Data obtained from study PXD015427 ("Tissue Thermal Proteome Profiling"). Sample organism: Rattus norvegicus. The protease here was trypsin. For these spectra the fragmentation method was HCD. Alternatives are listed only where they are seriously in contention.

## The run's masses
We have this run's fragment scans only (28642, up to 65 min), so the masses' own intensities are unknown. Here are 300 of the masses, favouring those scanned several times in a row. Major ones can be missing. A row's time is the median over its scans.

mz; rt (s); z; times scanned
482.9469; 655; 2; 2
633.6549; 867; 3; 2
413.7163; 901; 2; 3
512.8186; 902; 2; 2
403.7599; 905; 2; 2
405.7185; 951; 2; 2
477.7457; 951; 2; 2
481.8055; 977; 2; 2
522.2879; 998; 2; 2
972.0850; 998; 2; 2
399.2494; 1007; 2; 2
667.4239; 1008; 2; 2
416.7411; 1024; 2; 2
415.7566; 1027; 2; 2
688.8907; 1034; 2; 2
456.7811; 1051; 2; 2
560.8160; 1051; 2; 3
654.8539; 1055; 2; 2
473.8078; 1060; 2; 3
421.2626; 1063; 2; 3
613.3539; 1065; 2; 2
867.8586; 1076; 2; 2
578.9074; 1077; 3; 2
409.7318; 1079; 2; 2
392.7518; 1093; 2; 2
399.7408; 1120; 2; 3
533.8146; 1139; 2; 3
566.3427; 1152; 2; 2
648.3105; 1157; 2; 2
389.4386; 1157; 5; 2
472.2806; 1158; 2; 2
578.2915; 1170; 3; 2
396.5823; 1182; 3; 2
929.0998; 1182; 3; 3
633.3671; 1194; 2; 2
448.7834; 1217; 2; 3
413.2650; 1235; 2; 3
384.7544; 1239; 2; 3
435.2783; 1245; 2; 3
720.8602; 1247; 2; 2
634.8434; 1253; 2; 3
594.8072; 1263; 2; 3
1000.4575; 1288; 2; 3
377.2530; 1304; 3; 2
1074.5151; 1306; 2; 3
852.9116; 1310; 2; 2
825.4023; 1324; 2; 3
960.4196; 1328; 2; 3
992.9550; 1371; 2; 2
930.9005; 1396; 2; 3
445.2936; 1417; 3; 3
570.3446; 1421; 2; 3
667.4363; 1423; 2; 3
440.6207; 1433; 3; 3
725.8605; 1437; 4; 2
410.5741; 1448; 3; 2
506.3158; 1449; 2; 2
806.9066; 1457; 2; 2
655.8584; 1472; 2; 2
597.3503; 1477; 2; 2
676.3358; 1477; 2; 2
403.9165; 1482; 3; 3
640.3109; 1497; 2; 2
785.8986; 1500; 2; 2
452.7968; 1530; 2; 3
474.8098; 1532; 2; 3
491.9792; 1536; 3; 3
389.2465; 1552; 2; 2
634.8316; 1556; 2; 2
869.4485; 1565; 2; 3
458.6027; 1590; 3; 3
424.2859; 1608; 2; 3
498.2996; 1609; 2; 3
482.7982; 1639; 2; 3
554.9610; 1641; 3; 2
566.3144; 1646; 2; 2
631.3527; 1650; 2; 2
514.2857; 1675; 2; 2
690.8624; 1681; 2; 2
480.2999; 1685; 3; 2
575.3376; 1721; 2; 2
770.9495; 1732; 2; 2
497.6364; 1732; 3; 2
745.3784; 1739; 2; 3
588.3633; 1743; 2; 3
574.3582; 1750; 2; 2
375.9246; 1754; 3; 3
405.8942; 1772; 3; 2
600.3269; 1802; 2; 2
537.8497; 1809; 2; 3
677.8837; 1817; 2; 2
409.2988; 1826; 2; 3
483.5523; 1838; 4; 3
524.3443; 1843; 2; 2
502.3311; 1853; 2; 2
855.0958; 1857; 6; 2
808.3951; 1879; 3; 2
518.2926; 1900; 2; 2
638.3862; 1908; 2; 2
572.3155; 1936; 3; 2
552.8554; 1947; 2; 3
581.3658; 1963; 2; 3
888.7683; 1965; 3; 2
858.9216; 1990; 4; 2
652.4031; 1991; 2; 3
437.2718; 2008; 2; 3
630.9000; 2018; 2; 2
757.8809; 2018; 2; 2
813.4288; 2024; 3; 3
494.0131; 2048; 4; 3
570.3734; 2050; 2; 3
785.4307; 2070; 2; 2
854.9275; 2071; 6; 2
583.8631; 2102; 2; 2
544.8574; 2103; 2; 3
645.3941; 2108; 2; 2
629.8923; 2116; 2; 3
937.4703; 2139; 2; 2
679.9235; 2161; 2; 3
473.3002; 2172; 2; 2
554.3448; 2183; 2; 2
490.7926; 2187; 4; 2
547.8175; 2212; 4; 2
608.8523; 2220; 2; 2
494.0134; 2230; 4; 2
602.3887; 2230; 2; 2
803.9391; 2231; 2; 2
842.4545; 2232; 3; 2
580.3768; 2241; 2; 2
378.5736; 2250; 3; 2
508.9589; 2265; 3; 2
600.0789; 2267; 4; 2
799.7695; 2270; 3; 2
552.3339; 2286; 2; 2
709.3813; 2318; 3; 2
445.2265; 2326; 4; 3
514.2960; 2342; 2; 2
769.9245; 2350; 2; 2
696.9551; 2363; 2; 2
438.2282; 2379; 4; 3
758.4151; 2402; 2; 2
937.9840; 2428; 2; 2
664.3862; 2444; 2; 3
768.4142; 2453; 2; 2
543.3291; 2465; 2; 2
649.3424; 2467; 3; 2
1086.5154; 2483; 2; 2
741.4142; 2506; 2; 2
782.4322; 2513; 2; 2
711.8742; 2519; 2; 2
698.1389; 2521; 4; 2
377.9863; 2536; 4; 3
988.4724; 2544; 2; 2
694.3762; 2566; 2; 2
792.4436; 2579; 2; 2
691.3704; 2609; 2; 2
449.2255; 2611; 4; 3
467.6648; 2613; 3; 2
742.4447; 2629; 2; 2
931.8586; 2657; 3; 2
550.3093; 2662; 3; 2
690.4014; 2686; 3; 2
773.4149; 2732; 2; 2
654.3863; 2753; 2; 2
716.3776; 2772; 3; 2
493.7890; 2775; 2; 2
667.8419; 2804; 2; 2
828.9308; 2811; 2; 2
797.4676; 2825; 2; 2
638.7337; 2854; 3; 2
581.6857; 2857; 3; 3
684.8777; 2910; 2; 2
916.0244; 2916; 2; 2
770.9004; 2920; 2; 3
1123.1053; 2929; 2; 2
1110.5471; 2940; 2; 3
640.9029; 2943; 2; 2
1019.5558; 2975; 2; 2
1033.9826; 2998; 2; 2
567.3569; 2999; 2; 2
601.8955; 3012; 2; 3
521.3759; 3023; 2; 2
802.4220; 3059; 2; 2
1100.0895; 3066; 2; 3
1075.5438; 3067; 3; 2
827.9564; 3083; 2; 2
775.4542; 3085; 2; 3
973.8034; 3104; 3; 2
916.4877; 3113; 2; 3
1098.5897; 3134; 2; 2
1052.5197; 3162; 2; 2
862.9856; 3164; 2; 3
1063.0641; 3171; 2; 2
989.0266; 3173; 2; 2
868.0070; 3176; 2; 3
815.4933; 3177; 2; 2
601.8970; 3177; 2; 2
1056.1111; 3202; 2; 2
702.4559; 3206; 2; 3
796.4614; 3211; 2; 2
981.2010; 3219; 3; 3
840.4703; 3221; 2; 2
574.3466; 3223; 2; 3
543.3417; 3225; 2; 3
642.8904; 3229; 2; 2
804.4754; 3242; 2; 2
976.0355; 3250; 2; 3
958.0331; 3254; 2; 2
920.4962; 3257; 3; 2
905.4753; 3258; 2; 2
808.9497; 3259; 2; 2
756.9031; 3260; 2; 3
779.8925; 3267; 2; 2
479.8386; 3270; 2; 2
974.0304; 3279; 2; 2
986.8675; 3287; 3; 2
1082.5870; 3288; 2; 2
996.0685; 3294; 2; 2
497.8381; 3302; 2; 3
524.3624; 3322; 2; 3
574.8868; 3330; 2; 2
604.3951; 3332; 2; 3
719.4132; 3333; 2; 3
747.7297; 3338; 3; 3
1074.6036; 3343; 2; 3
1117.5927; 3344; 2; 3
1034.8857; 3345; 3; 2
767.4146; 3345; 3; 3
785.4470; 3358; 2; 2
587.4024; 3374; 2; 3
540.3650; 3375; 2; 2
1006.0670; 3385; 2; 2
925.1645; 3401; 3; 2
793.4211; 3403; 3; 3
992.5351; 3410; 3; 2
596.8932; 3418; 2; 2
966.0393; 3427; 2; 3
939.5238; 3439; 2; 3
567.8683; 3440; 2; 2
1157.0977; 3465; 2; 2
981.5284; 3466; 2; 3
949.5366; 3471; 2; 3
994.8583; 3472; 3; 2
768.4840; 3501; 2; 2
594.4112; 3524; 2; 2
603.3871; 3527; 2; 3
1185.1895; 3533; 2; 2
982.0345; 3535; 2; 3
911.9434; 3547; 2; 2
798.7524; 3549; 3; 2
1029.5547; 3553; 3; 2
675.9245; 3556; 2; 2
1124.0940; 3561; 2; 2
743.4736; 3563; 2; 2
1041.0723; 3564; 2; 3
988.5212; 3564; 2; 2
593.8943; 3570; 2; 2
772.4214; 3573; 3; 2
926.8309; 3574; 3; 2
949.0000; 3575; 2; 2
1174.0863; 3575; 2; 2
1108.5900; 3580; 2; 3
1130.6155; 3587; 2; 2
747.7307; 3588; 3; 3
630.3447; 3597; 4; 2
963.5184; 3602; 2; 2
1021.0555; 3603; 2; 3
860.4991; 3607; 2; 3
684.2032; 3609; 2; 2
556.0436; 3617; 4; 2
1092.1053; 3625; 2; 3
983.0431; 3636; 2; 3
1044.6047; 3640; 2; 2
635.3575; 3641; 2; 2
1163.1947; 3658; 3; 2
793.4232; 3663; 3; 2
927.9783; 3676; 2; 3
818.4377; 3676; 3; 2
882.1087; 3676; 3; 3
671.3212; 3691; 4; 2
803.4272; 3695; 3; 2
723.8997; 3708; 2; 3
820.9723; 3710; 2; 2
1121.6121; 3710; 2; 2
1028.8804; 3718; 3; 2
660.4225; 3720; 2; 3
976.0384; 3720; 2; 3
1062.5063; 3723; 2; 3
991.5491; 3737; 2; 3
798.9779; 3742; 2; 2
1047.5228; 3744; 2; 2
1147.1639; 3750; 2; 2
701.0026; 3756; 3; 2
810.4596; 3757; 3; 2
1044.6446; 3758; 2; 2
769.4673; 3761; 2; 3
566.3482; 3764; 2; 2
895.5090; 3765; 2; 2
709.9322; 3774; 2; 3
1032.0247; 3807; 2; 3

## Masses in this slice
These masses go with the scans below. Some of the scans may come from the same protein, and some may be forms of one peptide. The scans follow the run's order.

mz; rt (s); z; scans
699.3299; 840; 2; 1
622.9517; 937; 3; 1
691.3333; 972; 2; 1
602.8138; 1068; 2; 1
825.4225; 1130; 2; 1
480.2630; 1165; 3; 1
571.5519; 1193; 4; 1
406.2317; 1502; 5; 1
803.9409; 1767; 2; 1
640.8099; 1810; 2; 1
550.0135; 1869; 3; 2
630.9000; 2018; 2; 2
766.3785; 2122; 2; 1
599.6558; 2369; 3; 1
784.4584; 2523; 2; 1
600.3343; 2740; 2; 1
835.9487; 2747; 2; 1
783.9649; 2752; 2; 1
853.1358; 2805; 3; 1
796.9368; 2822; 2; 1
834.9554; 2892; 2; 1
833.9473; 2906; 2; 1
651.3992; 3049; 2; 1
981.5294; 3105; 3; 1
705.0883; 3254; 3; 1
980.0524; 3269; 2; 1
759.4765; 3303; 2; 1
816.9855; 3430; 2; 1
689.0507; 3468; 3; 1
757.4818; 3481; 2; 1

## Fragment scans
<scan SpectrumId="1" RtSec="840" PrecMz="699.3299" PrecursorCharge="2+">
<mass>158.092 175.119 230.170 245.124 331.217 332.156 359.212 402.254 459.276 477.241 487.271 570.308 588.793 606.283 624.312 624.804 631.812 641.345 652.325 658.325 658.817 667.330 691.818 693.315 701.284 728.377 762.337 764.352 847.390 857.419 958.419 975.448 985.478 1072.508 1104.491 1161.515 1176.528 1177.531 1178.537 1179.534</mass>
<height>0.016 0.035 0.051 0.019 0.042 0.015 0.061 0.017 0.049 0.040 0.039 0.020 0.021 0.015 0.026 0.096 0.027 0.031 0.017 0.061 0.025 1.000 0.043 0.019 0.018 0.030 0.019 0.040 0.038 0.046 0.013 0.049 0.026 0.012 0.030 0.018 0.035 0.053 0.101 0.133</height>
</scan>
Peptide: (+229.16)-EQM(+15.99)ASEQSSR
Confidence in the match: 99%
Source protein: Saccharopine dehydrogenase-like oxidoreductase (Sccpdh, Q6AY30)
Assigned peaks: 175.119 = y1; 477.241 = y4; 606.283 = y5; 693.315 = y6; 764.352 = y7; 359.212 = b1; 487.271 = b2; 158.092 = y1-NH3; 245.124 = y2-NH3; 332.156 = y3-NH3; 847.390 = y8-CH4SO; 975.448 = y9-CH4SO; 570.308 = b3-CH4SO; 641.345 = b4-CH4SO; 728.377 = b5-CH4SO; 857.419 = b6-CH4SO; 985.478 = b7-CH4SO; 1072.508 = b8-CH4SO; 331.217 = a1; 459.276 = a2; 667.330 = precursor-CH4SO++; 230.170 = whole tag

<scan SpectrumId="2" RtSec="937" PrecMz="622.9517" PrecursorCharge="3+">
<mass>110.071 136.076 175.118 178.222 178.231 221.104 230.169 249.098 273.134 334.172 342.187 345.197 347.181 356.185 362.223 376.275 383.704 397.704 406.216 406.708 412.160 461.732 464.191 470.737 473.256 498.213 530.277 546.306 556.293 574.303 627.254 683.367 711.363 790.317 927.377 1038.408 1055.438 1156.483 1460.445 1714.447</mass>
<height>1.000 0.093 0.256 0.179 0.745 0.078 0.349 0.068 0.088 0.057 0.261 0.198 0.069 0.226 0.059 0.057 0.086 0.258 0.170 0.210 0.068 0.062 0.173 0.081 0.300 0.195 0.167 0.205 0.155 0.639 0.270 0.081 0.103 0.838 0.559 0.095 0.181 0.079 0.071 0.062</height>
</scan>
Peptide: (+229.16)-DQTHTQHYEC(+57.02)YR
Confidence in the match: 99%
Source protein: Septin 14 (Septin14, A0A1W2Q660)
Assigned peaks: 175.118 = y1; 498.213 = y3; 627.254 = y4; 790.317 = y5; 927.377 = y6; 464.191 = y6++; 1055.438 = y7; 1156.483 = y8; 345.197 = b1; 473.256 = b2; 574.303 = b3; 711.363 = b4; 356.185 = b4++; 406.708 = b5++; 470.737 = b6++; 1038.408 = y7-NH3; 556.293 = b3-H2O; 347.181 = b4-H2O++; 397.704 = b5-H2O++; 461.732 = b6-H2O++; 546.306 = a3; 683.367 = a4; 110.071 = Imm-H; 136.076 = Imm-Y; 230.169 = whole tag

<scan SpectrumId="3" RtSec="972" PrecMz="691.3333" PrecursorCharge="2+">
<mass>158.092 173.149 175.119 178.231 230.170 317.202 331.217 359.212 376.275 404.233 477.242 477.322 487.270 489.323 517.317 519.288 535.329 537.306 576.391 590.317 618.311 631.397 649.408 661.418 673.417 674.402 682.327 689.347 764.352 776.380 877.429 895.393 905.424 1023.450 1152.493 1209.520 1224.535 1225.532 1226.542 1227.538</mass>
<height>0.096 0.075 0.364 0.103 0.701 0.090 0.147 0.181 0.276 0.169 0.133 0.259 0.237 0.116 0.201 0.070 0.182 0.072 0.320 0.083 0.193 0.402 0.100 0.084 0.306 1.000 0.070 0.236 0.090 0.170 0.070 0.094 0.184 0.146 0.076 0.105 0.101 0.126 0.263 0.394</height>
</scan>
Against scan 1, the neutral mass is about 15.99 Da lighter. The peaks in common include scan 1's b1, b2, y1, y4 and y7.
Peptide: (+229.16)-EQMASEQSSR
Confidence in the match: 99%
Source protein: Saccharopine dehydrogenase-like oxidoreductase (Sccpdh, Q6AY30)
Assigned peaks: 175.119 = y1; 477.242 = y4; 764.352 = y7; 895.393 = y8; 1023.450 = y9; 359.212 = b1; 487.270 = b2; 618.311 = b3; 689.347 = b4; 776.380 = b5; 905.424 = b6; 158.092 = y1-NH3; 331.217 = a1; 590.317 = a3; 877.429 = a6; 682.327 = precursor-H2O++; 230.170 = whole tag

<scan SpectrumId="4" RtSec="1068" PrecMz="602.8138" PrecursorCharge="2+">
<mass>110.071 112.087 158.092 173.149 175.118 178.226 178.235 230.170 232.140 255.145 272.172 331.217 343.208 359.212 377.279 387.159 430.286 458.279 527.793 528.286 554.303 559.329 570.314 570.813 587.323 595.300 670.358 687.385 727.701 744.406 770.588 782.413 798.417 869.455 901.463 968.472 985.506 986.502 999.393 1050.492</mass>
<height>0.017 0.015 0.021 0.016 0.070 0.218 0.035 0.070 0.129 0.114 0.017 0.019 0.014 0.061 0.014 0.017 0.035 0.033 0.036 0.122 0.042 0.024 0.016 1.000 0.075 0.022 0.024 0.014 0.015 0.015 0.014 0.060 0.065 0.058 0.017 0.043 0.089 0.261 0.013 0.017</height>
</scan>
Peptide: (+229.16)-EVEM(+15.99)QAPR
Confidence in the match: 99%
Source protein: HSPB1-associated protein 1 (Hspbap1, Q5BKC6)
Assigned peaks: 175.118 = y1; 272.172 = y2; 343.208 = y3; 359.212 = b1; 458.279 = b2; 587.323 = b3; 158.092 = y1-NH3; 255.145 = y2-NH3; 554.303 = y5-CH4SO; 782.413 = y7-CH4SO; 670.358 = b4-CH4SO; 798.417 = b5-CH4SO; 869.455 = b6-CH4SO; 331.217 = a1; 430.286 = a2; 559.329 = a3; 570.813 = precursor-CH4SO++; 112.087 = Imm-R-NH3; 230.170 = whole tag

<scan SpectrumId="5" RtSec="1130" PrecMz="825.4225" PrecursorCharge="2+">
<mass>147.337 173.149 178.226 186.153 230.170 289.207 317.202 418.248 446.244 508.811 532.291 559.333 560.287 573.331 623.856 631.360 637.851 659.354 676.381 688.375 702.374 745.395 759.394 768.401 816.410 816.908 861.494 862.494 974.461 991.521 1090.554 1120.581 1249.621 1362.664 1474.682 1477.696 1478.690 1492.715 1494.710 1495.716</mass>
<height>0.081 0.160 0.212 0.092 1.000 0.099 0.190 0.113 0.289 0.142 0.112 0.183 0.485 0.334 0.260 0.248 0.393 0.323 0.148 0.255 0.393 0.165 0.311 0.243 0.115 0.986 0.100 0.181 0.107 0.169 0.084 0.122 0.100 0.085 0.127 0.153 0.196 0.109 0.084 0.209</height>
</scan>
Peptide: (+229.16)-SENVK(+229.16)EEENN
Confidence in the match: 99%
Source protein: Sperm surface protein Sp17 (Spa17, A6KRK5)
Assigned peaks: 1090.554 = y7; 317.202 = b1; 446.244 = b2; 560.287 = b3; 659.354 = b4; 508.811 = b5++; 573.331 = b6++; 637.851 = b7++; 702.374 = b8++; 759.394 = b9++; 974.461 = y6-NH3; 289.207 = a1; 418.248 = a2; 532.291 = a3; 631.360 = a4; 816.410 = precursor-H2O++; 816.908 = precursor-NH3++; 745.395 = internal-K(+229.16)EEE; 230.170 = whole tag

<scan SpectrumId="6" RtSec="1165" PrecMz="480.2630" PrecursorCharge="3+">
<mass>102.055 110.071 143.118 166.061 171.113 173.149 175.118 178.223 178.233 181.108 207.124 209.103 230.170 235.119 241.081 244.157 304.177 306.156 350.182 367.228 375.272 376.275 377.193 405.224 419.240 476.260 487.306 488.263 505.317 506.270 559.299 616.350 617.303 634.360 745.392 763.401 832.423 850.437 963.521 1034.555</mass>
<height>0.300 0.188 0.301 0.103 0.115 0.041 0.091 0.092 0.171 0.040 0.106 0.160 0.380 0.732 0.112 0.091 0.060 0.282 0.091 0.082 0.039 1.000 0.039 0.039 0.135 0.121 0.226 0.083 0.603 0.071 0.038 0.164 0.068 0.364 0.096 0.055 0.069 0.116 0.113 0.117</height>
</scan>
Peptide: VAPHALSEEEK(+229.16)
Confidence in the match: 99%
Source protein: Importin N-terminal domain-containing protein (Ipo11, A0ABK0LEZ4)
Assigned peaks: 376.275 = y1; 505.317 = y2; 634.360 = y3; 763.401 = y4; 850.437 = y5; 963.521 = y6; 1034.555 = y7; 171.113 = b2; 405.224 = b4; 476.260 = b5; 487.306 = y2-H2O; 244.157 = y2-H2O++; 616.350 = y3-H2O; 745.392 = y4-H2O; 832.423 = y5-H2O; 143.118 = a2; 181.108 = internal-HA-CO; 207.124 = internal-PH-CO; 209.103 = internal-HA; 235.119 = internal-PH; 306.156 = internal-APH; 377.193 = internal-APHA; 419.240 = internal-PHAL; 506.270 = internal-PHALS; 102.055 = Imm-E; 110.071 = Imm-H; 230.170 = whole tag

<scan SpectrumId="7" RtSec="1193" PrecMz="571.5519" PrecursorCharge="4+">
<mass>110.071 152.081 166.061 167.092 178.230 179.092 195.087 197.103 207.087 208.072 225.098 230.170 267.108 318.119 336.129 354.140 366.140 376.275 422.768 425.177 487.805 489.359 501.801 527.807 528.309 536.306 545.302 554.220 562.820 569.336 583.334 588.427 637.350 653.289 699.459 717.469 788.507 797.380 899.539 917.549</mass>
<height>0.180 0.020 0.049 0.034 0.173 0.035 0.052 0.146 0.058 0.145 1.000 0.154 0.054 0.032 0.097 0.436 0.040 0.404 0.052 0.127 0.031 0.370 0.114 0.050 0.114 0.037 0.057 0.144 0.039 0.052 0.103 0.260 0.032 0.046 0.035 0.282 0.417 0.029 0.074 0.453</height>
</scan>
Peptide: (+229.16)-AK(+229.16)ADSAYHPSC(+57.02)TC(+57.02)K(+229.16)
Confidence in the match: 99%
Source protein: Choline dehydrogenase, mitochondrial (Chdh, Q6UPE0)
Assigned peaks: 376.275 = y1; 536.306 = y2; 637.350 = y3; 797.380 = y4; 422.768 = b4++; 501.801 = b6++; 583.334 = b7++; 110.071 = Imm-H; 230.170 = whole tag

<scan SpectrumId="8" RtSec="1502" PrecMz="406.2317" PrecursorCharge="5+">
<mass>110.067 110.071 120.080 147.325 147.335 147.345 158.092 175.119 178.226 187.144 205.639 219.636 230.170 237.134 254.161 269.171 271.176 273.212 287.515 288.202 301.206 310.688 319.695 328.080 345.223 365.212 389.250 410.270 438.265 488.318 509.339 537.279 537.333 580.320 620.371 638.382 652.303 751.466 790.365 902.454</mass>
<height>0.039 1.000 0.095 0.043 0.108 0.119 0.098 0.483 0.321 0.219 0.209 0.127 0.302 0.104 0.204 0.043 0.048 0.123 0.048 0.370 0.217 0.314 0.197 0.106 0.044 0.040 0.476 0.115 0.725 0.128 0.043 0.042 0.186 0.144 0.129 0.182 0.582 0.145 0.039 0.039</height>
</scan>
Peptide: (+229.16)-AHVTLHPRPEGDVTLR
Confidence in the match: 99%
Source protein: RT1 class I histocompatibility antigen, AA alpha chain (P16391) (or a close relative)
Assigned peaks: 175.119 = y1; 288.202 = y2; 389.250 = y3; 488.318 = y4; 301.206 = b1; 438.265 = b2; 219.636 = b2++; 537.333 = b3; 269.171 = b3++; 638.382 = b4; 319.695 = b4++; 751.466 = b5; 158.092 = y1-NH3; 271.176 = y2-NH3; 620.371 = b4-H2O; 310.688 = b4-H2O++; 273.212 = a1; 410.270 = a2; 509.339 = a3; 237.134 = internal-HV; 254.161 = internal-PR; 537.279 = internal-PRPEG; 652.303 = internal-PRPEGD; 110.071 = Imm-H; 230.170 = whole tag

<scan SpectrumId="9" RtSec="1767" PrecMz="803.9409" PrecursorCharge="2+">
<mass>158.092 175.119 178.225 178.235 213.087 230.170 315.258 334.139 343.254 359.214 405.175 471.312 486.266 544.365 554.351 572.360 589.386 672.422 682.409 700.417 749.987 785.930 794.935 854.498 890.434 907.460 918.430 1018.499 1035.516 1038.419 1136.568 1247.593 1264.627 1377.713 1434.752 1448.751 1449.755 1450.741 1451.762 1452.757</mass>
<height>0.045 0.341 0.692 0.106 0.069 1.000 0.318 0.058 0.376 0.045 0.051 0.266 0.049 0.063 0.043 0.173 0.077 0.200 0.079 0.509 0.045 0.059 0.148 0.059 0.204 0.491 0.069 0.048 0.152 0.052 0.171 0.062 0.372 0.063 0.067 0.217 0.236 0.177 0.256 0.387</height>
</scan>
Peptide: (+229.16)-IQTQP(+15.99)GYANTLR
Confidence in the match: 30%
Source protein: Solute carrier family 25 member 3 (Slc25a3, P16036), if the peptide is right
Assigned peaks: 175.119 = y1; 907.460 = y8; 1035.516 = y9; 1136.568 = y10; 1264.627 = y11; 343.254 = b1; 471.312 = b2; 572.360 = b3; 700.417 = b4; 158.092 = y1-NH3; 486.266 = y4-NH3; 890.434 = y8-NH3; 1018.499 = y9-NH3; 1247.593 = y11-NH3; 554.351 = b3-H2O; 682.409 = b4-H2O; 315.258 = a1; 544.365 = a3; 672.422 = a4; 794.935 = precursor-H2O++; 334.139 = internal-P(+15.99)GY; 405.175 = internal-P(+15.99)GYA; 230.170 = whole tag

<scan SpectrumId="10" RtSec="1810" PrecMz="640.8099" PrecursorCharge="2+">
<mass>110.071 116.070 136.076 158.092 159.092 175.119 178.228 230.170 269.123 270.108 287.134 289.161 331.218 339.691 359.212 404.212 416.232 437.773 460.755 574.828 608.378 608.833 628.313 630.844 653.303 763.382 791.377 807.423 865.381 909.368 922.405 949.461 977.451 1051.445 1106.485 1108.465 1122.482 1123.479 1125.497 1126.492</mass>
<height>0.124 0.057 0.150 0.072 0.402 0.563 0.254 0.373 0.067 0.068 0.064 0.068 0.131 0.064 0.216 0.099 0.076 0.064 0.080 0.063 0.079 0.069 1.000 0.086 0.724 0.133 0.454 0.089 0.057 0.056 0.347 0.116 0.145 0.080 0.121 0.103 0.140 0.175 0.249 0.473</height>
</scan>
Peptide: (+229.16)-EGPDYWER
Confidence in the match: 99%
Source protein: a variant or close relative of RT1 class I histocompatibility antigen, AA alpha chain (P16391)
Assigned peaks: 175.119 = y1; 653.303 = y4; 865.381 = y6; 922.405 = y7; 359.212 = b1; 416.232 = b2; 628.313 = b4; 791.377 = b5; 977.451 = b6; 158.092 = y1-NH3; 287.134 = y2-NH3; 331.218 = a1; 763.382 = a5; 949.461 = a6; 270.108 = internal-GPD; 136.076 = Imm-Y; 159.092 = Imm-W; 230.170 = whole tag

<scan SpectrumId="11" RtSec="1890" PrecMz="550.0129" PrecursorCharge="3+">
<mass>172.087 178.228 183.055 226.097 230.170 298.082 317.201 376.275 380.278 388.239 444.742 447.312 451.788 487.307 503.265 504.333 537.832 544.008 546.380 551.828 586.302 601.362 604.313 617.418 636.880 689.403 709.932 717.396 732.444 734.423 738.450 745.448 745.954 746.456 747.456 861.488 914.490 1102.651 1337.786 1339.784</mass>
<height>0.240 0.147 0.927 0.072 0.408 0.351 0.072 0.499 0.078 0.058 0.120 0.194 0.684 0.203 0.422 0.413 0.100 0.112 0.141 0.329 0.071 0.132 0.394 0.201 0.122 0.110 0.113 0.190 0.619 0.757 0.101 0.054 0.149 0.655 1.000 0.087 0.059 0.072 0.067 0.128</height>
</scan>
Peptide: (+229.16)-SK(+229.16)LDAEVAK(+229.16)
Confidence in the match: 99%
Source protein: Catenin alpha-2 (Ctnna2, A0ABK0LFY4)
Assigned peaks: 376.275 = y1; 447.312 = y2; 546.380 = y3; 746.456 = y5; 861.488 = y6; 317.201 = b1; 451.788 = b4++; 487.307 = b5++; 1102.651 = b6; 551.828 = b6++; 601.362 = b7++; 636.880 = b8++; 544.008 = precursor-H2O+++; 230.170 = whole tag

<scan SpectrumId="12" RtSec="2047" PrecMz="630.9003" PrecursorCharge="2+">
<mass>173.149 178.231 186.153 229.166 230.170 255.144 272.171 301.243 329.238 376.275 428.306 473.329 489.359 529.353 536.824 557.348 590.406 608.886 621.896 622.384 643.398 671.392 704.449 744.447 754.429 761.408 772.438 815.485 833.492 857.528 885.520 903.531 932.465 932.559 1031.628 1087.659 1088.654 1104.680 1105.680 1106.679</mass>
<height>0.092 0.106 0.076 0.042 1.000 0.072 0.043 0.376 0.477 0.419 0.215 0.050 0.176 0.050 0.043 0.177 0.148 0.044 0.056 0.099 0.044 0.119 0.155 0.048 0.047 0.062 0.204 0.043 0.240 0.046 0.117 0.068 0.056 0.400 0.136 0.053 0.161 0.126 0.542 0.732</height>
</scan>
Peptide: (+229.16)-VVENTLK(+229.16)
Confidence in the match: 99%
Source protein: Importin N-terminal domain-containing protein (Ipo11, A0ABK0LEZ4)
Assigned peaks: 376.275 = y1; 489.359 = y2; 590.406 = y3; 704.449 = y4; 833.492 = y5; 932.559 = y6; 329.238 = b1; 428.306 = b2; 557.348 = b3; 671.392 = b4; 772.438 = b5; 885.520 = b6; 815.485 = y5-H2O; 754.429 = b5-H2O; 301.243 = a1; 529.353 = a3; 643.398 = a4; 744.447 = a5; 857.528 = a6; 621.896 = precursor-H2O++; 622.384 = precursor-NH3++; 230.170 = whole tag

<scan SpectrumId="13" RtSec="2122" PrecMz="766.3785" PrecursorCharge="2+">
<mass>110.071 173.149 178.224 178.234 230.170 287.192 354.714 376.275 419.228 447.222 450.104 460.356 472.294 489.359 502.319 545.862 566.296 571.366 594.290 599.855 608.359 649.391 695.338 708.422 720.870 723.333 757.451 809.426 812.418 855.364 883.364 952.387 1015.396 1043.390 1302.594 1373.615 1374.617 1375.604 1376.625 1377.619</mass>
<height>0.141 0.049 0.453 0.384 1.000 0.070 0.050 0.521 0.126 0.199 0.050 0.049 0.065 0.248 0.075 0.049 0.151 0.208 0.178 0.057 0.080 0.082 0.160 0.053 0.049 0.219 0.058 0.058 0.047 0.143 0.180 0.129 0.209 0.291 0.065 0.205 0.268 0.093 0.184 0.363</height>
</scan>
Peptide: (+229.16)-GC(+57.02)FEC(+57.02)C(+57.02)IK(+229.16)
Confidence in the match: 99%
Source protein: RCG49687, isoform CRA_e (rCG_49687, A6K2I5) (or a close relative)
Assigned peaks: 376.275 = y1; 489.359 = y2; 649.391 = y3; 809.426 = y4; 287.192 = b1; 447.222 = b2; 594.290 = b3; 723.333 = b4; 883.364 = b5; 1043.390 = b6; 419.228 = a2; 566.296 = a3; 695.338 = a4; 855.364 = a5; 1015.396 = a6; 230.170 = whole tag

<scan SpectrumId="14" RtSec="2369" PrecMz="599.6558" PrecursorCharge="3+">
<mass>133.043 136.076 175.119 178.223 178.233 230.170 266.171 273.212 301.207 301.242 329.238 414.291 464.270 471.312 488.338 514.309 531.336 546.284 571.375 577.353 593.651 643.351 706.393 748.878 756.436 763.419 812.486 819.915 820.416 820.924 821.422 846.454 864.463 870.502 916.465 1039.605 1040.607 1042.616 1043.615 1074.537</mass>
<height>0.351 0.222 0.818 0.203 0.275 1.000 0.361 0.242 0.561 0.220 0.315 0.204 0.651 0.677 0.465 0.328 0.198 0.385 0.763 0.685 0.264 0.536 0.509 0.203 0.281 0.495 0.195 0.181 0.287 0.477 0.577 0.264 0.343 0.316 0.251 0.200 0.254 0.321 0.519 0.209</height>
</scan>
Peptide: (+229.16)-AYLEGTC(+57.02)LESLRR
Confidence in the match: 99%
Source protein: a variant or close relative of RT1 class I histocompatibility antigen, AA alpha chain (P16391)
Assigned peaks: 175.119 = y1; 531.336 = y4; 266.171 = y4++; 546.284 = y9++; 748.878 = y12++; 301.207 = b1; 464.270 = b2; 577.353 = b3; 706.393 = b4; 763.419 = b5; 864.463 = b6; 514.309 = y4-NH3; 643.351 = y5-NH3; 756.436 = y6-NH3; 916.465 = y7-NH3; 1074.537 = y9-NH3; 846.454 = b6-H2O; 273.212 = a1; 593.651 = precursor-H2O+++; 133.043 = Imm-C(cam); 136.076 = Imm-Y; 230.170 = whole tag

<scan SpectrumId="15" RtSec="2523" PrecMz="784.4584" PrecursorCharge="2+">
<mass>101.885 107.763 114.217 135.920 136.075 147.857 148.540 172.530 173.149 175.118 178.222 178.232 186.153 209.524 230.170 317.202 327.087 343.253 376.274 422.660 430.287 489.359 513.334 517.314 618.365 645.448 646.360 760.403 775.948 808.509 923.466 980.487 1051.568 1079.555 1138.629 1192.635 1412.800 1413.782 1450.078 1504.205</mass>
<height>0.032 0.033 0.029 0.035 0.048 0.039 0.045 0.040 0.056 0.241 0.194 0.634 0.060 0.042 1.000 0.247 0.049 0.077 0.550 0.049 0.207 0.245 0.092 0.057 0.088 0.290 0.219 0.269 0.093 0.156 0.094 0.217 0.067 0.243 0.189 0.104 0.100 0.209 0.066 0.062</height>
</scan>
Peptide: (+229.16)-SLSQ(+0.98)NYGVLK(+229.16)
Confidence in the match: 75%
Not ruled out: (+229.16)-SLSQN(+0.98)YGVLK(+229.16) (20%)
Source protein: Peroxiredoxin-2 (Prdx2, P35704)
Assigned peaks for the first candidate: 376.274 = y1; 489.359 = y2; 645.448 = y4; 808.509 = y5; 1138.629 = y8; 317.202 = b1; 430.287 = b2; 517.314 = b3; 646.360 = b4; 760.403 = b5; 923.466 = b6; 980.487 = b7; 1079.555 = b8; 1192.635 = b9; 618.365 = a4; 1051.568 = a8; 775.948 = precursor-NH3++; 136.075 = Imm-Y; 230.170 = whole tag

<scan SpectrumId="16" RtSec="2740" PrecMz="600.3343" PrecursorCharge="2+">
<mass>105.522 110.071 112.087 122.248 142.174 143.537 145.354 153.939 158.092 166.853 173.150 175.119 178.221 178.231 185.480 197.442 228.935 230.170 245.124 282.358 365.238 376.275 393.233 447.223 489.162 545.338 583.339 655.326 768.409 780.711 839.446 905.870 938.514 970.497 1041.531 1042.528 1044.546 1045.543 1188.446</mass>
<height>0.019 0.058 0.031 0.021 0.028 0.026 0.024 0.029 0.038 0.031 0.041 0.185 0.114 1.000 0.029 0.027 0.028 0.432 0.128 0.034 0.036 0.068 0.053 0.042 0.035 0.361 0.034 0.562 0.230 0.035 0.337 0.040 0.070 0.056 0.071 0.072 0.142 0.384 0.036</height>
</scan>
Peptide: (+229.16)-YFDIAVSR
Confidence in the match: 99%
Source protein: a variant or close relative of RT1 class I histocompatibility antigen, AA alpha chain (P16391)
Assigned peaks: 175.119 = y1; 545.338 = y5; 393.233 = b1; 655.326 = b3; 768.409 = b4; 839.446 = b5; 938.514 = b6; 158.092 = y1-NH3; 245.124 = y2-NH3; 365.238 = a1; 447.223 = internal-FDIA; 112.087 = Imm-R-NH3; 230.170 = whole tag

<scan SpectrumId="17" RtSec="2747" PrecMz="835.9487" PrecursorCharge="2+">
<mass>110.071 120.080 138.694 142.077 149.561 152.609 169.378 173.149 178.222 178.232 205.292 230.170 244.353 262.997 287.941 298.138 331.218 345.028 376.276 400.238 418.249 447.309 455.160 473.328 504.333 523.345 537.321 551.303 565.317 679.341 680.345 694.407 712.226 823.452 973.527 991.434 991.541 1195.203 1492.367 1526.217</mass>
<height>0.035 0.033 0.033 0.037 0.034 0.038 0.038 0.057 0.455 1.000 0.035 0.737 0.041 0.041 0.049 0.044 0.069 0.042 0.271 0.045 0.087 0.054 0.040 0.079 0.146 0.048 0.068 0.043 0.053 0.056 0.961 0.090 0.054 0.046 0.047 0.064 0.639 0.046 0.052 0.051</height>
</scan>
Peptide: (+229.16)-TSFDPAEW(+3.99)GAK(+229.16)
Confidence in the match: 90%
Source protein: Sperm surface protein Sp17 (Spa17, A6KRK5)
Assigned peaks: 376.276 = y1; 447.309 = y2; 504.333 = y3; 694.407 = y4; 823.452 = y5; 991.541 = y7; 331.218 = b1; 418.249 = b2; 565.317 = b3; 680.345 = b4; 973.527 = y7-H2O; 400.238 = b2-H2O; 537.321 = a3; 298.138 = internal-PAE; 120.080 = Imm-F; 230.170 = whole tag

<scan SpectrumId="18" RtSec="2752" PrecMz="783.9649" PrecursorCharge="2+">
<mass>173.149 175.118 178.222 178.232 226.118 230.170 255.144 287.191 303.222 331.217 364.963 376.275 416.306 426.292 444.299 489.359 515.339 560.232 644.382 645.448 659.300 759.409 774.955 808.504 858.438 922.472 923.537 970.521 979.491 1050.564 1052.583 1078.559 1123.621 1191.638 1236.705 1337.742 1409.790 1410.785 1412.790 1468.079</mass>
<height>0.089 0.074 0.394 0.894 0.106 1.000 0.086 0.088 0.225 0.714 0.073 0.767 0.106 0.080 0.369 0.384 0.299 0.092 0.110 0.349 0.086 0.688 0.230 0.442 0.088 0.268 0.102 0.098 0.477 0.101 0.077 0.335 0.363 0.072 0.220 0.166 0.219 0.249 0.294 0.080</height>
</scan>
Peptide: (+229.16)-SLSQNYGVLK(+229.16)
Confidence in the match: 95%
Source protein: Peroxiredoxin-2 (Prdx2, P35704)
Assigned peaks: 376.275 = y1; 489.359 = y2; 645.448 = y4; 808.504 = y5; 759.409 = b5; 922.472 = b6; 979.491 = b7; 1078.559 = b8; 1191.638 = b9; 1050.564 = a8; 774.955 = precursor-H2O++; 230.170 = whole tag

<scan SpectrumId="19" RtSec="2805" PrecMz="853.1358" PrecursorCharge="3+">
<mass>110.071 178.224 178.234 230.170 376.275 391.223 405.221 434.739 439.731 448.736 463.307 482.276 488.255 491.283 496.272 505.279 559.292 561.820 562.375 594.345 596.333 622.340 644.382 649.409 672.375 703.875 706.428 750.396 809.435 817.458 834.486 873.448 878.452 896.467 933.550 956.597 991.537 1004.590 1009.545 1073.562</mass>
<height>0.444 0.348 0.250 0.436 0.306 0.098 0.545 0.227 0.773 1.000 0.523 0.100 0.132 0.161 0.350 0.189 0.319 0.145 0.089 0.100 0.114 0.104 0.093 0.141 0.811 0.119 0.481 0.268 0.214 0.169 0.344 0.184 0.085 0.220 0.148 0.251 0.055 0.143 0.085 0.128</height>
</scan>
Peptide: (+229.16)-EEALHSIISNTEAVQGSVSK(+229.16)
Confidence in the match: 99%
Source protein: Heat shock protein 75 kDa, mitochondrial (Trap1, Q5XHZ0)
Assigned peaks: 376.275 = y1; 463.307 = y2; 562.375 = y3; 649.409 = y4; 706.428 = y5; 834.486 = y6; 933.550 = y7; 1004.590 = y8; 488.255 = b2; 559.292 = b3; 672.375 = b4; 809.435 = b5; 405.221 = b5++; 896.467 = b6; 448.736 = b6++; 1009.545 = b7; 505.279 = b7++; 561.820 = b8++; 817.458 = y6-NH3; 878.452 = b6-H2O; 439.731 = b6-H2O++; 991.537 = b7-H2O; 496.272 = b7-H2O++; 596.333 = b9-H2O++; 703.875 = b11-H2O++; 644.382 = a4; 110.071 = Imm-H; 230.170 = whole tag

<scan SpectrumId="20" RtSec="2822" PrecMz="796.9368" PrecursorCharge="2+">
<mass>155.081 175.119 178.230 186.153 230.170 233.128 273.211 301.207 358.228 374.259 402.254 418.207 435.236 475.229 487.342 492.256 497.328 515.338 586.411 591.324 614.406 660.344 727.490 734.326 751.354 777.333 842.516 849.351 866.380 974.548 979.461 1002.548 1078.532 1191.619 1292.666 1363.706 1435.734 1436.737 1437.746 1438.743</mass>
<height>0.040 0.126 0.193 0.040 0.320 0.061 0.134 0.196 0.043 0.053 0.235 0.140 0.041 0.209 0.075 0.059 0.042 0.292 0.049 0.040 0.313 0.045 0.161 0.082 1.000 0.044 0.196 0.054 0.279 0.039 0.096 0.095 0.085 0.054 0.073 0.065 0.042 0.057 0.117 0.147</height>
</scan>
Peptide: (+229.16)-ATLVLN(+0.98)C(+57.02)VGPYR
Confidence in the match: 99%
Source protein: Saccharopine dehydrogenase-like oxidoreductase (Sccpdh, Q6AY30)
Assigned peaks: 175.119 = y1; 435.236 = y3; 492.256 = y4; 591.324 = y5; 751.354 = y6; 866.380 = y7; 979.461 = y8; 1078.532 = y9; 1191.619 = y10; 1292.666 = y11; 301.207 = b1; 402.254 = b2; 515.338 = b3; 614.406 = b4; 727.490 = b5; 842.516 = b6; 1002.548 = b7; 418.207 = y3-NH3; 475.229 = y4-NH3; 734.326 = y6-NH3; 849.351 = y7-NH3; 497.328 = b3-H2O; 273.211 = a1; 374.259 = a2; 487.342 = a3; 586.411 = a4; 974.548 = a7; 155.081 = internal-GP; 230.170 = whole tag

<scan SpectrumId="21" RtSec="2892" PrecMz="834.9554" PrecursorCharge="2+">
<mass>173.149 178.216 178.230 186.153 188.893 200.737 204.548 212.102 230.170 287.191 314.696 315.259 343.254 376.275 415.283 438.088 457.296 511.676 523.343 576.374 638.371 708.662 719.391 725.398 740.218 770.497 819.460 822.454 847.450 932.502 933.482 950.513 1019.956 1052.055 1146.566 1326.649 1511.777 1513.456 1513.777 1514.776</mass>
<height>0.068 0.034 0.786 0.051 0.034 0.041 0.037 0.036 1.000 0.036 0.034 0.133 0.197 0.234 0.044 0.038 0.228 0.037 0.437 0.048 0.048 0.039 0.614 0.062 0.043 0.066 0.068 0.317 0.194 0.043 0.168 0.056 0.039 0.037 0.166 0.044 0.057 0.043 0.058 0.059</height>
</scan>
Peptide: (+229.16)-LNFDQPSDFK(+229.16)
Confidence in the match: 99%
Source protein: Heparan sulfate proteoglycan 2 (Hspg2, F1LTJ5)
Assigned peaks: 376.275 = y1; 523.343 = y2; 638.371 = y3; 725.398 = y4; 822.454 = y5; 950.513 = y6; 1326.649 = y9; 343.254 = b1; 457.296 = b2; 719.391 = b4; 847.450 = b5; 1146.566 = b8; 932.502 = y6-H2O; 933.482 = y6-NH3; 315.259 = a1; 576.374 = a3; 819.460 = a5; 230.170 = whole tag

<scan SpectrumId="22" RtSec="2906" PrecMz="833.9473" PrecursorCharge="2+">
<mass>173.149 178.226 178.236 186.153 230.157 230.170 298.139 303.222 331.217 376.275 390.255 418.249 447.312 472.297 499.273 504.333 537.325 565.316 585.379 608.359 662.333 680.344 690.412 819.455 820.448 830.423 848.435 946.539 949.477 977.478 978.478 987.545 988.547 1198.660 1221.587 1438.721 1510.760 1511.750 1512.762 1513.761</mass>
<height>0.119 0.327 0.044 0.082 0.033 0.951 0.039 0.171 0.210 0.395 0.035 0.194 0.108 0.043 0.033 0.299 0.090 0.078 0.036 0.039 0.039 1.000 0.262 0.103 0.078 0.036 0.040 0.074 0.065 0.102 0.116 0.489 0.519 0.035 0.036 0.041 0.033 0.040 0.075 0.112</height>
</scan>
Compared with scan 17, the neutral mass is about 4.00 Da lighter. Shared peaks include scan 17's b1, b2, b3, b4, y1, y2 and y3. Moved by the same mass: scan 17's y4 to 690.412, y5 to 819.455, y7 to 987.545.
Peptide: (+229.16)-TSFDPAEWGAK(+229.16)
Confidence in the match: 99%
Source protein: Sperm surface protein Sp17 (Spa17, A6KRK5)
Assigned peaks: 376.275 = y1; 447.312 = y2; 504.333 = y3; 690.412 = y4; 819.455 = y5; 987.545 = y7; 331.217 = b1; 418.249 = b2; 565.316 = b3; 680.344 = b4; 848.435 = b6; 977.478 = b7; 662.333 = b4-H2O; 830.423 = b6-H2O; 303.222 = a1; 390.255 = a2; 537.325 = a3; 949.477 = a7; 298.139 = internal-PAE; 230.170 = whole tag; 978.478 = b7 iso1; 988.547 = y7 iso1

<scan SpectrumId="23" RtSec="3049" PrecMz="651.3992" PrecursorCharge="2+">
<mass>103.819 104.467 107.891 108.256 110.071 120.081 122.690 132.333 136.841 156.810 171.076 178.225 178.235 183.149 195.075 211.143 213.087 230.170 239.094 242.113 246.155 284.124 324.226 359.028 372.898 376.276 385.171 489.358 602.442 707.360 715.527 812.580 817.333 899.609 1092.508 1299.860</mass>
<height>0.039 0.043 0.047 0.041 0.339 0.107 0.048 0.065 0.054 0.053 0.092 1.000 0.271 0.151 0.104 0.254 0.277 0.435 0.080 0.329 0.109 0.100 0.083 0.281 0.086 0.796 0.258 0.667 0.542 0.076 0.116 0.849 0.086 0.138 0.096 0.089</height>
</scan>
Peptide: (+42.01)-TSATSPIILK(+229.16)
Confidence in the match: 99%
Source protein: Catenin alpha-2 (Ctnna2, A0ABK0LFY4)
Assigned peaks: 376.276 = y1; 489.358 = y2; 602.442 = y3; 715.527 = y4; 812.580 = y5; 899.609 = y6; 213.087 = b2-H2O; 284.124 = b3-H2O; 385.171 = b4-H2O; 183.149 = internal-PI-CO; 211.143 = internal-PI; 324.226 = internal-PII; 230.170 = whole tag

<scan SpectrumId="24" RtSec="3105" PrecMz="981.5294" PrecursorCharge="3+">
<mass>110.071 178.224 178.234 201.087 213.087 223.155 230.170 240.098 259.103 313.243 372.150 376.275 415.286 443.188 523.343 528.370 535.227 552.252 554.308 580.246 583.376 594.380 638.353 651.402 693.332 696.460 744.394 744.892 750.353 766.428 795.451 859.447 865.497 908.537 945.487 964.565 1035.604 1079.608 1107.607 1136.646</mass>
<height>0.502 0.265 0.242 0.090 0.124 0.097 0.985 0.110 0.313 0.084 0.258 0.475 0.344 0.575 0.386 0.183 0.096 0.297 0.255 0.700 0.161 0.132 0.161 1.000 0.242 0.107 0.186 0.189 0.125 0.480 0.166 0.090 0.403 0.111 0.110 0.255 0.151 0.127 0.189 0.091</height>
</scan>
Peptide: (+42.01)-ASGNAHIGK(+229.16)PAPDFTATAVVDGAFK(+229.16)
Confidence in the match: 99%
Source protein: a variant or close relative of Peroxiredoxin-2 (Prdx2, P35704)
Assigned peaks: 376.275 = y1; 523.343 = y2; 594.380 = y3; 651.402 = y4; 766.428 = y5; 865.497 = y6; 964.565 = y7; 1035.604 = y8; 1136.646 = y9; 201.087 = b2; 372.150 = b4; 443.188 = b5; 580.246 = b6; 693.332 = b7; 750.353 = b8; 1107.607 = b9; 554.308 = b9++; 638.353 = b11++; 744.394 = b13++; 240.098 = b3-H2O; 859.447 = b15-H2O++; 945.487 = b17-H2O++; 552.252 = a6; 1079.608 = a9; 213.087 = internal-PD; 259.103 = internal-SGN; 415.286 = internal-GK(+229.16); 528.370 = internal-IGK(+229.16); 583.376 = internal-GK(+229.16)PA; 110.071 = Imm-H; 230.170 = whole tag; 744.892 = b13++ iso1

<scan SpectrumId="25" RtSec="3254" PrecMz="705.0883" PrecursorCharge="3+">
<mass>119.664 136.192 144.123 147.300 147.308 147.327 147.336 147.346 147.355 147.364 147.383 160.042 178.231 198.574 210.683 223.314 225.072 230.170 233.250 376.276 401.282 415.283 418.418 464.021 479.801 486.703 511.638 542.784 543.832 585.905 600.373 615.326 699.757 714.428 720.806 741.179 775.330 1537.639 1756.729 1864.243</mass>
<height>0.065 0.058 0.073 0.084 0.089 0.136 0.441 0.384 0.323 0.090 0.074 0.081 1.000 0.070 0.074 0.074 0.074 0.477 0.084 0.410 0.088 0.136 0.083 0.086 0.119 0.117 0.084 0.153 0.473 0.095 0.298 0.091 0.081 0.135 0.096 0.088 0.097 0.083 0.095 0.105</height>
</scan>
Peptide: (+229.16)-K(+229.16)LEEQIIDFYK(+229.16)
Confidence in the match: 99%
Source protein: Septin 14 (Septin14, A0A1W2Q660)
Assigned peaks: 376.276 = y1; 415.283 = b3++; 479.801 = b4++; 543.832 = b5++; 600.373 = b6++; 714.428 = b8++; 230.170 = whole tag

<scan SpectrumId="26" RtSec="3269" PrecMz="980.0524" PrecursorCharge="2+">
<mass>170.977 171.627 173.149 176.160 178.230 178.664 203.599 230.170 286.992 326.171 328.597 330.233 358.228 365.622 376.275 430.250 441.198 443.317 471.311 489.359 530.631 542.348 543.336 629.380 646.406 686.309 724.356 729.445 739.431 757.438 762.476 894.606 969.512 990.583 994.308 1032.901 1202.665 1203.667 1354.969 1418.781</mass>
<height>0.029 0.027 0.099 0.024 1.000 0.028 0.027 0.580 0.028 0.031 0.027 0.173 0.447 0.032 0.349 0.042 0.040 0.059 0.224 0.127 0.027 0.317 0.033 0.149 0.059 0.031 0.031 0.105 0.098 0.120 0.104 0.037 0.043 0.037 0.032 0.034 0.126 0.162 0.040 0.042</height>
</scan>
Peptide: (+229.16)-QLASQPDLDC(+57.02)LLK(+229.16)
Confidence in the match: 99%
Source protein: ADAM metallopeptidase domain 3A (Adam3a, A0ABZ3NN49)
Assigned peaks: 376.275 = y1; 489.359 = y2; 762.476 = y4; 990.583 = y6; 1202.665 = y8; 358.228 = b1; 471.311 = b2; 542.348 = b3; 629.380 = b4; 757.438 = b5; 969.512 = b7; 739.431 = b5-H2O; 330.233 = a1; 443.317 = a2; 729.445 = a5; 326.171 = internal-PDL; 441.198 = internal-PDLD; 230.170 = whole tag; 1203.667 = y8 iso1

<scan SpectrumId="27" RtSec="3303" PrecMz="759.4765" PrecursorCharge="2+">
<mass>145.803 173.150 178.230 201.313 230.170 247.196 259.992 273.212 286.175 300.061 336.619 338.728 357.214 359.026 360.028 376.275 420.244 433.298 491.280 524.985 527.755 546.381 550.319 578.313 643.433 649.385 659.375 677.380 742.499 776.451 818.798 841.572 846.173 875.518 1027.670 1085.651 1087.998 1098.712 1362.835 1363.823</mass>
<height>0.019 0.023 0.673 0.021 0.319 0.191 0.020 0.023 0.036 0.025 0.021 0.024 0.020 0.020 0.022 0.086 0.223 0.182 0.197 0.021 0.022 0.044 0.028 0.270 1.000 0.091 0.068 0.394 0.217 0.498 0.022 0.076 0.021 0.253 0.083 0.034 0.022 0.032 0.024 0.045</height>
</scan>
Peptide: (+229.16)-W(+3.99)ASVVVPLGK(+229.16)
Confidence in the match: 90%
Source protein: RT1 class I histocompatibility antigen, AA alpha chain (P16391) (or a close relative)
Assigned peaks: 376.275 = y1; 433.298 = y2; 546.381 = y3; 643.433 = y4; 742.499 = y5; 841.572 = y6; 1027.670 = y8; 1098.712 = y9; 420.244 = b1; 491.280 = b2; 578.313 = b3; 677.380 = b4; 776.451 = b5; 875.518 = b6; 1085.651 = b8; 659.375 = b4-H2O; 550.319 = a3; 649.385 = a4; 286.175 = internal-SVV; 357.214 = internal-ASVV; 230.170 = whole tag

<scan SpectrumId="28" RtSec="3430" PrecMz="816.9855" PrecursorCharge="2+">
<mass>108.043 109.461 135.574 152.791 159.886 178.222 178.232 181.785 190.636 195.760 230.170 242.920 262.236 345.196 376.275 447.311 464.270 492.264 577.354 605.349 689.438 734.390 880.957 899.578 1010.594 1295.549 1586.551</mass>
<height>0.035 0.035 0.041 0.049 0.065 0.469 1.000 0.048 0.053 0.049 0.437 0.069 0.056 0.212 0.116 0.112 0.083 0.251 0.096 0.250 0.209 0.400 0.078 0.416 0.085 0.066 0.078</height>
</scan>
Peptide: (+229.16)-DFLEPLLEAK(+229.16)
Confidence in the match: 99%
Source protein: Adenosine deaminase-like (A0ABK0M726)
Assigned peaks: 376.275 = y1; 447.311 = y2; 689.438 = y4; 899.578 = y6; 345.196 = b1; 492.264 = b2; 605.349 = b3; 734.390 = b4; 464.270 = a2; 577.354 = a3; 230.170 = whole tag

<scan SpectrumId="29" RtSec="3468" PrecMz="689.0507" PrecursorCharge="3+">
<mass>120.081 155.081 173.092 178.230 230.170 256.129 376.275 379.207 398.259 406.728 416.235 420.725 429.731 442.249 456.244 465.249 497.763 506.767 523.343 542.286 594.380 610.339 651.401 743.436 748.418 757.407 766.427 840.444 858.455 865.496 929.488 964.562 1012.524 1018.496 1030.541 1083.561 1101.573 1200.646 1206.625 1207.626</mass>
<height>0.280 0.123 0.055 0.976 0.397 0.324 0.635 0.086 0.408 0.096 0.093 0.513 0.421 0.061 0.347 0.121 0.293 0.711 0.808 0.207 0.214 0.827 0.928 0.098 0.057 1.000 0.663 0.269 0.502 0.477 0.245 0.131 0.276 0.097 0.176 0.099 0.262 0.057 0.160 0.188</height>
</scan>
Compared with scan 24, this peptide measures about 877.44 Da lighter. The peaks in common include scan 24's y1, y2, y3, y4, y5, y6 and y7.
Peptide: (+229.16)-PAPDFTATAVVDGAFK(+229.16)
Confidence in the match: 99%
Source protein: a variant or close relative of Peroxiredoxin-2 (Prdx2, P35704)
Assigned peaks: 376.275 = y1; 523.343 = y2; 594.380 = y3; 651.401 = y4; 766.427 = y5; 865.496 = y6; 964.562 = y7; 398.259 = b2; 610.339 = b4; 757.407 = b5; 858.455 = b6; 929.488 = b7; 1030.541 = b8; 1101.573 = b9; 1200.646 = b10; 748.418 = y5-H2O; 840.444 = b6-H2O; 1012.524 = b8-H2O; 1083.561 = b9-H2O; 155.081 = internal-TA-H2O; 173.092 = internal-TA; 120.081 = Imm-F; 230.170 = whole tag

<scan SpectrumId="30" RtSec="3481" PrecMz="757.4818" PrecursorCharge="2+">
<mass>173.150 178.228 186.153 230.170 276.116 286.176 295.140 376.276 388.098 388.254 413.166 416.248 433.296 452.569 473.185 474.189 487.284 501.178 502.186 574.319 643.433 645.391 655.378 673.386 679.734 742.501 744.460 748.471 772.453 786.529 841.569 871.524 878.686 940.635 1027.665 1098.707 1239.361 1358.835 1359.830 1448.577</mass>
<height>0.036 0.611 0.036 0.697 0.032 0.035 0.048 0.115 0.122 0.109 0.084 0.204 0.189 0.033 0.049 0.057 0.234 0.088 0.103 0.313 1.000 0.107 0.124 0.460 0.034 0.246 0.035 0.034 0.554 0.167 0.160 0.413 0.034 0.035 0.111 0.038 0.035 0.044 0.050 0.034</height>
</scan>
Against scan 27, the neutral mass is about 3.99 Da lighter. Recurring here: scan 27's y1, y2, y4, y5, y6, y8 and y9. Moved by the same mass: scan 27's b1 to 416.248, b2 to 487.284, b3 to 574.319, b4 to 673.386, b5 to 772.453.
Peptide: (+229.16)-WASVVVPLGK(+229.16)
Confidence in the match: 99%
Source protein: RT1 class I histocompatibility antigen, AA alpha chain (P16391) (or a close relative)
Assigned peaks: 376.276 = y1; 433.296 = y2; 643.433 = y4; 742.501 = y5; 841.569 = y6; 940.635 = y7; 1027.665 = y8; 1098.707 = y9; 416.248 = b1; 487.284 = b2; 574.319 = b3; 673.386 = b4; 772.453 = b5; 871.524 = b6; 655.378 = b4-H2O; 388.254 = a1; 645.391 = a4; 744.460 = a5; 748.471 = precursor-H2O++; 286.176 = internal-SVV; 230.170 = whole tag

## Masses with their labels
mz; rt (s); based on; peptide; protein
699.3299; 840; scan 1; (+229.16)-EQM(+15.99)ASEQSSR; Sccpdh
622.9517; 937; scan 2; (+229.16)-DQTHTQHYEC(+57.02)YR; Septin14
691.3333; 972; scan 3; (+229.16)-EQMASEQSSR; Sccpdh
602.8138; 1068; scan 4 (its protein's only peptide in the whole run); (+229.16)-EVEM(+15.99)QAPR; Hspbap1 (rests on one peptide)
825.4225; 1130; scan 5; (+229.16)-SENVK(+229.16)EEENN; Spa17
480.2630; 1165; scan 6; VAPHALSEEEK(+229.16); Ipo11
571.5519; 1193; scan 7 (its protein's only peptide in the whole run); (+229.16)-AK(+229.16)ADSAYHPSC(+57.02)TC(+57.02)K(+229.16); Chdh (rests on one peptide)
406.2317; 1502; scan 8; (+229.16)-AHVTLHPRPEGDVTLR; RT1 class I histocompatibility antigen, AA alpha chain (P16391) (or a close relative)
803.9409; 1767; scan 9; (+229.16)-IQTQP(+15.99)GYANTLR (only a guess); Slc25a3, if the peptide is right
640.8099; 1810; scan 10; (+229.16)-EGPDYWER; a variant or close relative of RT1 class I histocompatibility antigen, AA alpha chain (P16391)
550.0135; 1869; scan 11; (+229.16)-SK(+229.16)LDAEVAK(+229.16); Ctnna2
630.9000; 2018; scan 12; (+229.16)-VVENTLK(+229.16); Ipo11
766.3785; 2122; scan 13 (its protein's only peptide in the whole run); (+229.16)-GC(+57.02)FEC(+57.02)C(+57.02)IK(+229.16); RCG49687, isoform CRA_e (A6K2I5) (or a close relative) (rests on one peptide)
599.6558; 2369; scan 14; (+229.16)-AYLEGTC(+57.02)LESLRR; a variant or close relative of RT1 class I histocompatibility antigen, AA alpha chain (P16391)
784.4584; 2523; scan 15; (+229.16)-SLSQ(+0.98)NYGVLK(+229.16) (site uncertain); Prdx2
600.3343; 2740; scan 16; (+229.16)-YFDIAVSR; a variant or close relative of RT1 class I histocompatibility antigen, AA alpha chain (P16391)
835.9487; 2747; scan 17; (+229.16)-TSFDPAEW(+3.99)GAK(+229.16); Spa17
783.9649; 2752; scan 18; (+229.16)-SLSQNYGVLK(+229.16); Prdx2
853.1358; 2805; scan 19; (+229.16)-EEALHSIISNTEAVQGSVSK(+229.16); Trap1
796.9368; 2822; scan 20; (+229.16)-ATLVLN(+0.98)C(+57.02)VGPYR; Sccpdh
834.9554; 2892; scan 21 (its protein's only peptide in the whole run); (+229.16)-LNFDQPSDFK(+229.16); Hspg2 (rests on one peptide)
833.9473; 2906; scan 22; (+229.16)-TSFDPAEWGAK(+229.16); Spa17
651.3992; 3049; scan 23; (+42.01)-TSATSPIILK(+229.16); Ctnna2
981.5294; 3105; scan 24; (+42.01)-ASGNAHIGK(+229.16)PAPDFTATAVVDGAFK(+229.16); a variant or close relative of Prdx2
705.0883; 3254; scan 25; (+229.16)-K(+229.16)LEEQIIDFYK(+229.16); Septin14
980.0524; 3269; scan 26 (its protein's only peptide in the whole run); (+229.16)-QLASQPDLDC(+57.02)LLK(+229.16); Adam3a (rests on one peptide)
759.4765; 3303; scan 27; (+229.16)-W(+3.99)ASVVVPLGK(+229.16); RT1 class I histocompatibility antigen, AA alpha chain (P16391) (or a close relative)
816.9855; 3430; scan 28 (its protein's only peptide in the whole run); (+229.16)-DFLEPLLEAK(+229.16); Adenosine deaminase-like (A0ABK0M726) (rests on one peptide)
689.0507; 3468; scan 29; (+229.16)-PAPDFTATAVVDGAFK(+229.16); a variant or close relative of Prdx2
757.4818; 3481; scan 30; (+229.16)-WASVVVPLGK(+229.16); RT1 class I histocompatibility antigen, AA alpha chain (P16391) (or a close relative)

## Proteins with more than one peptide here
- Scans 1, 3 and 20: 2 peptides of Saccharopine dehydrogenase-like oxidoreductase (Sccpdh, Q6AY30). These scans cover residues 30-39 and 92-103 of its 429 residues.
- Scans 2 and 25: 2 peptides of Septin 14 (Septin14, A0A1W2Q660). These scans cover residues 295-306 and 395-405 of its 486 residues.
- Scans 5, 17 and 22: 2 peptides of Sperm surface protein Sp17 (Spa17, A6KRK5). These scans cover residues 53-63 and 139-148 of its 148 residues.
- Scans 6 and 12: 2 peptides of Importin N-terminal domain-containing protein (Ipo11, A0ABK0LEZ4). These scans cover residues 77-87 and 760-766 of its 984 residues.
- Scans 8, 10, 14, 16, 27 and 30: 5 peptides of RT1 class I histocompatibility antigen, AA alpha chain (P16391) or of its close relatives.
- Scans 11 and 23: 2 peptides of Catenin alpha-2 (Ctnna2, A0ABK0LFY4). These scans cover residues 15-24 and 708-716 of its 966 residues.
- Scans 15, 18, 24 and 29: 3 peptides of Peroxiredoxin-2 (Prdx2, P35704) or of its close relatives.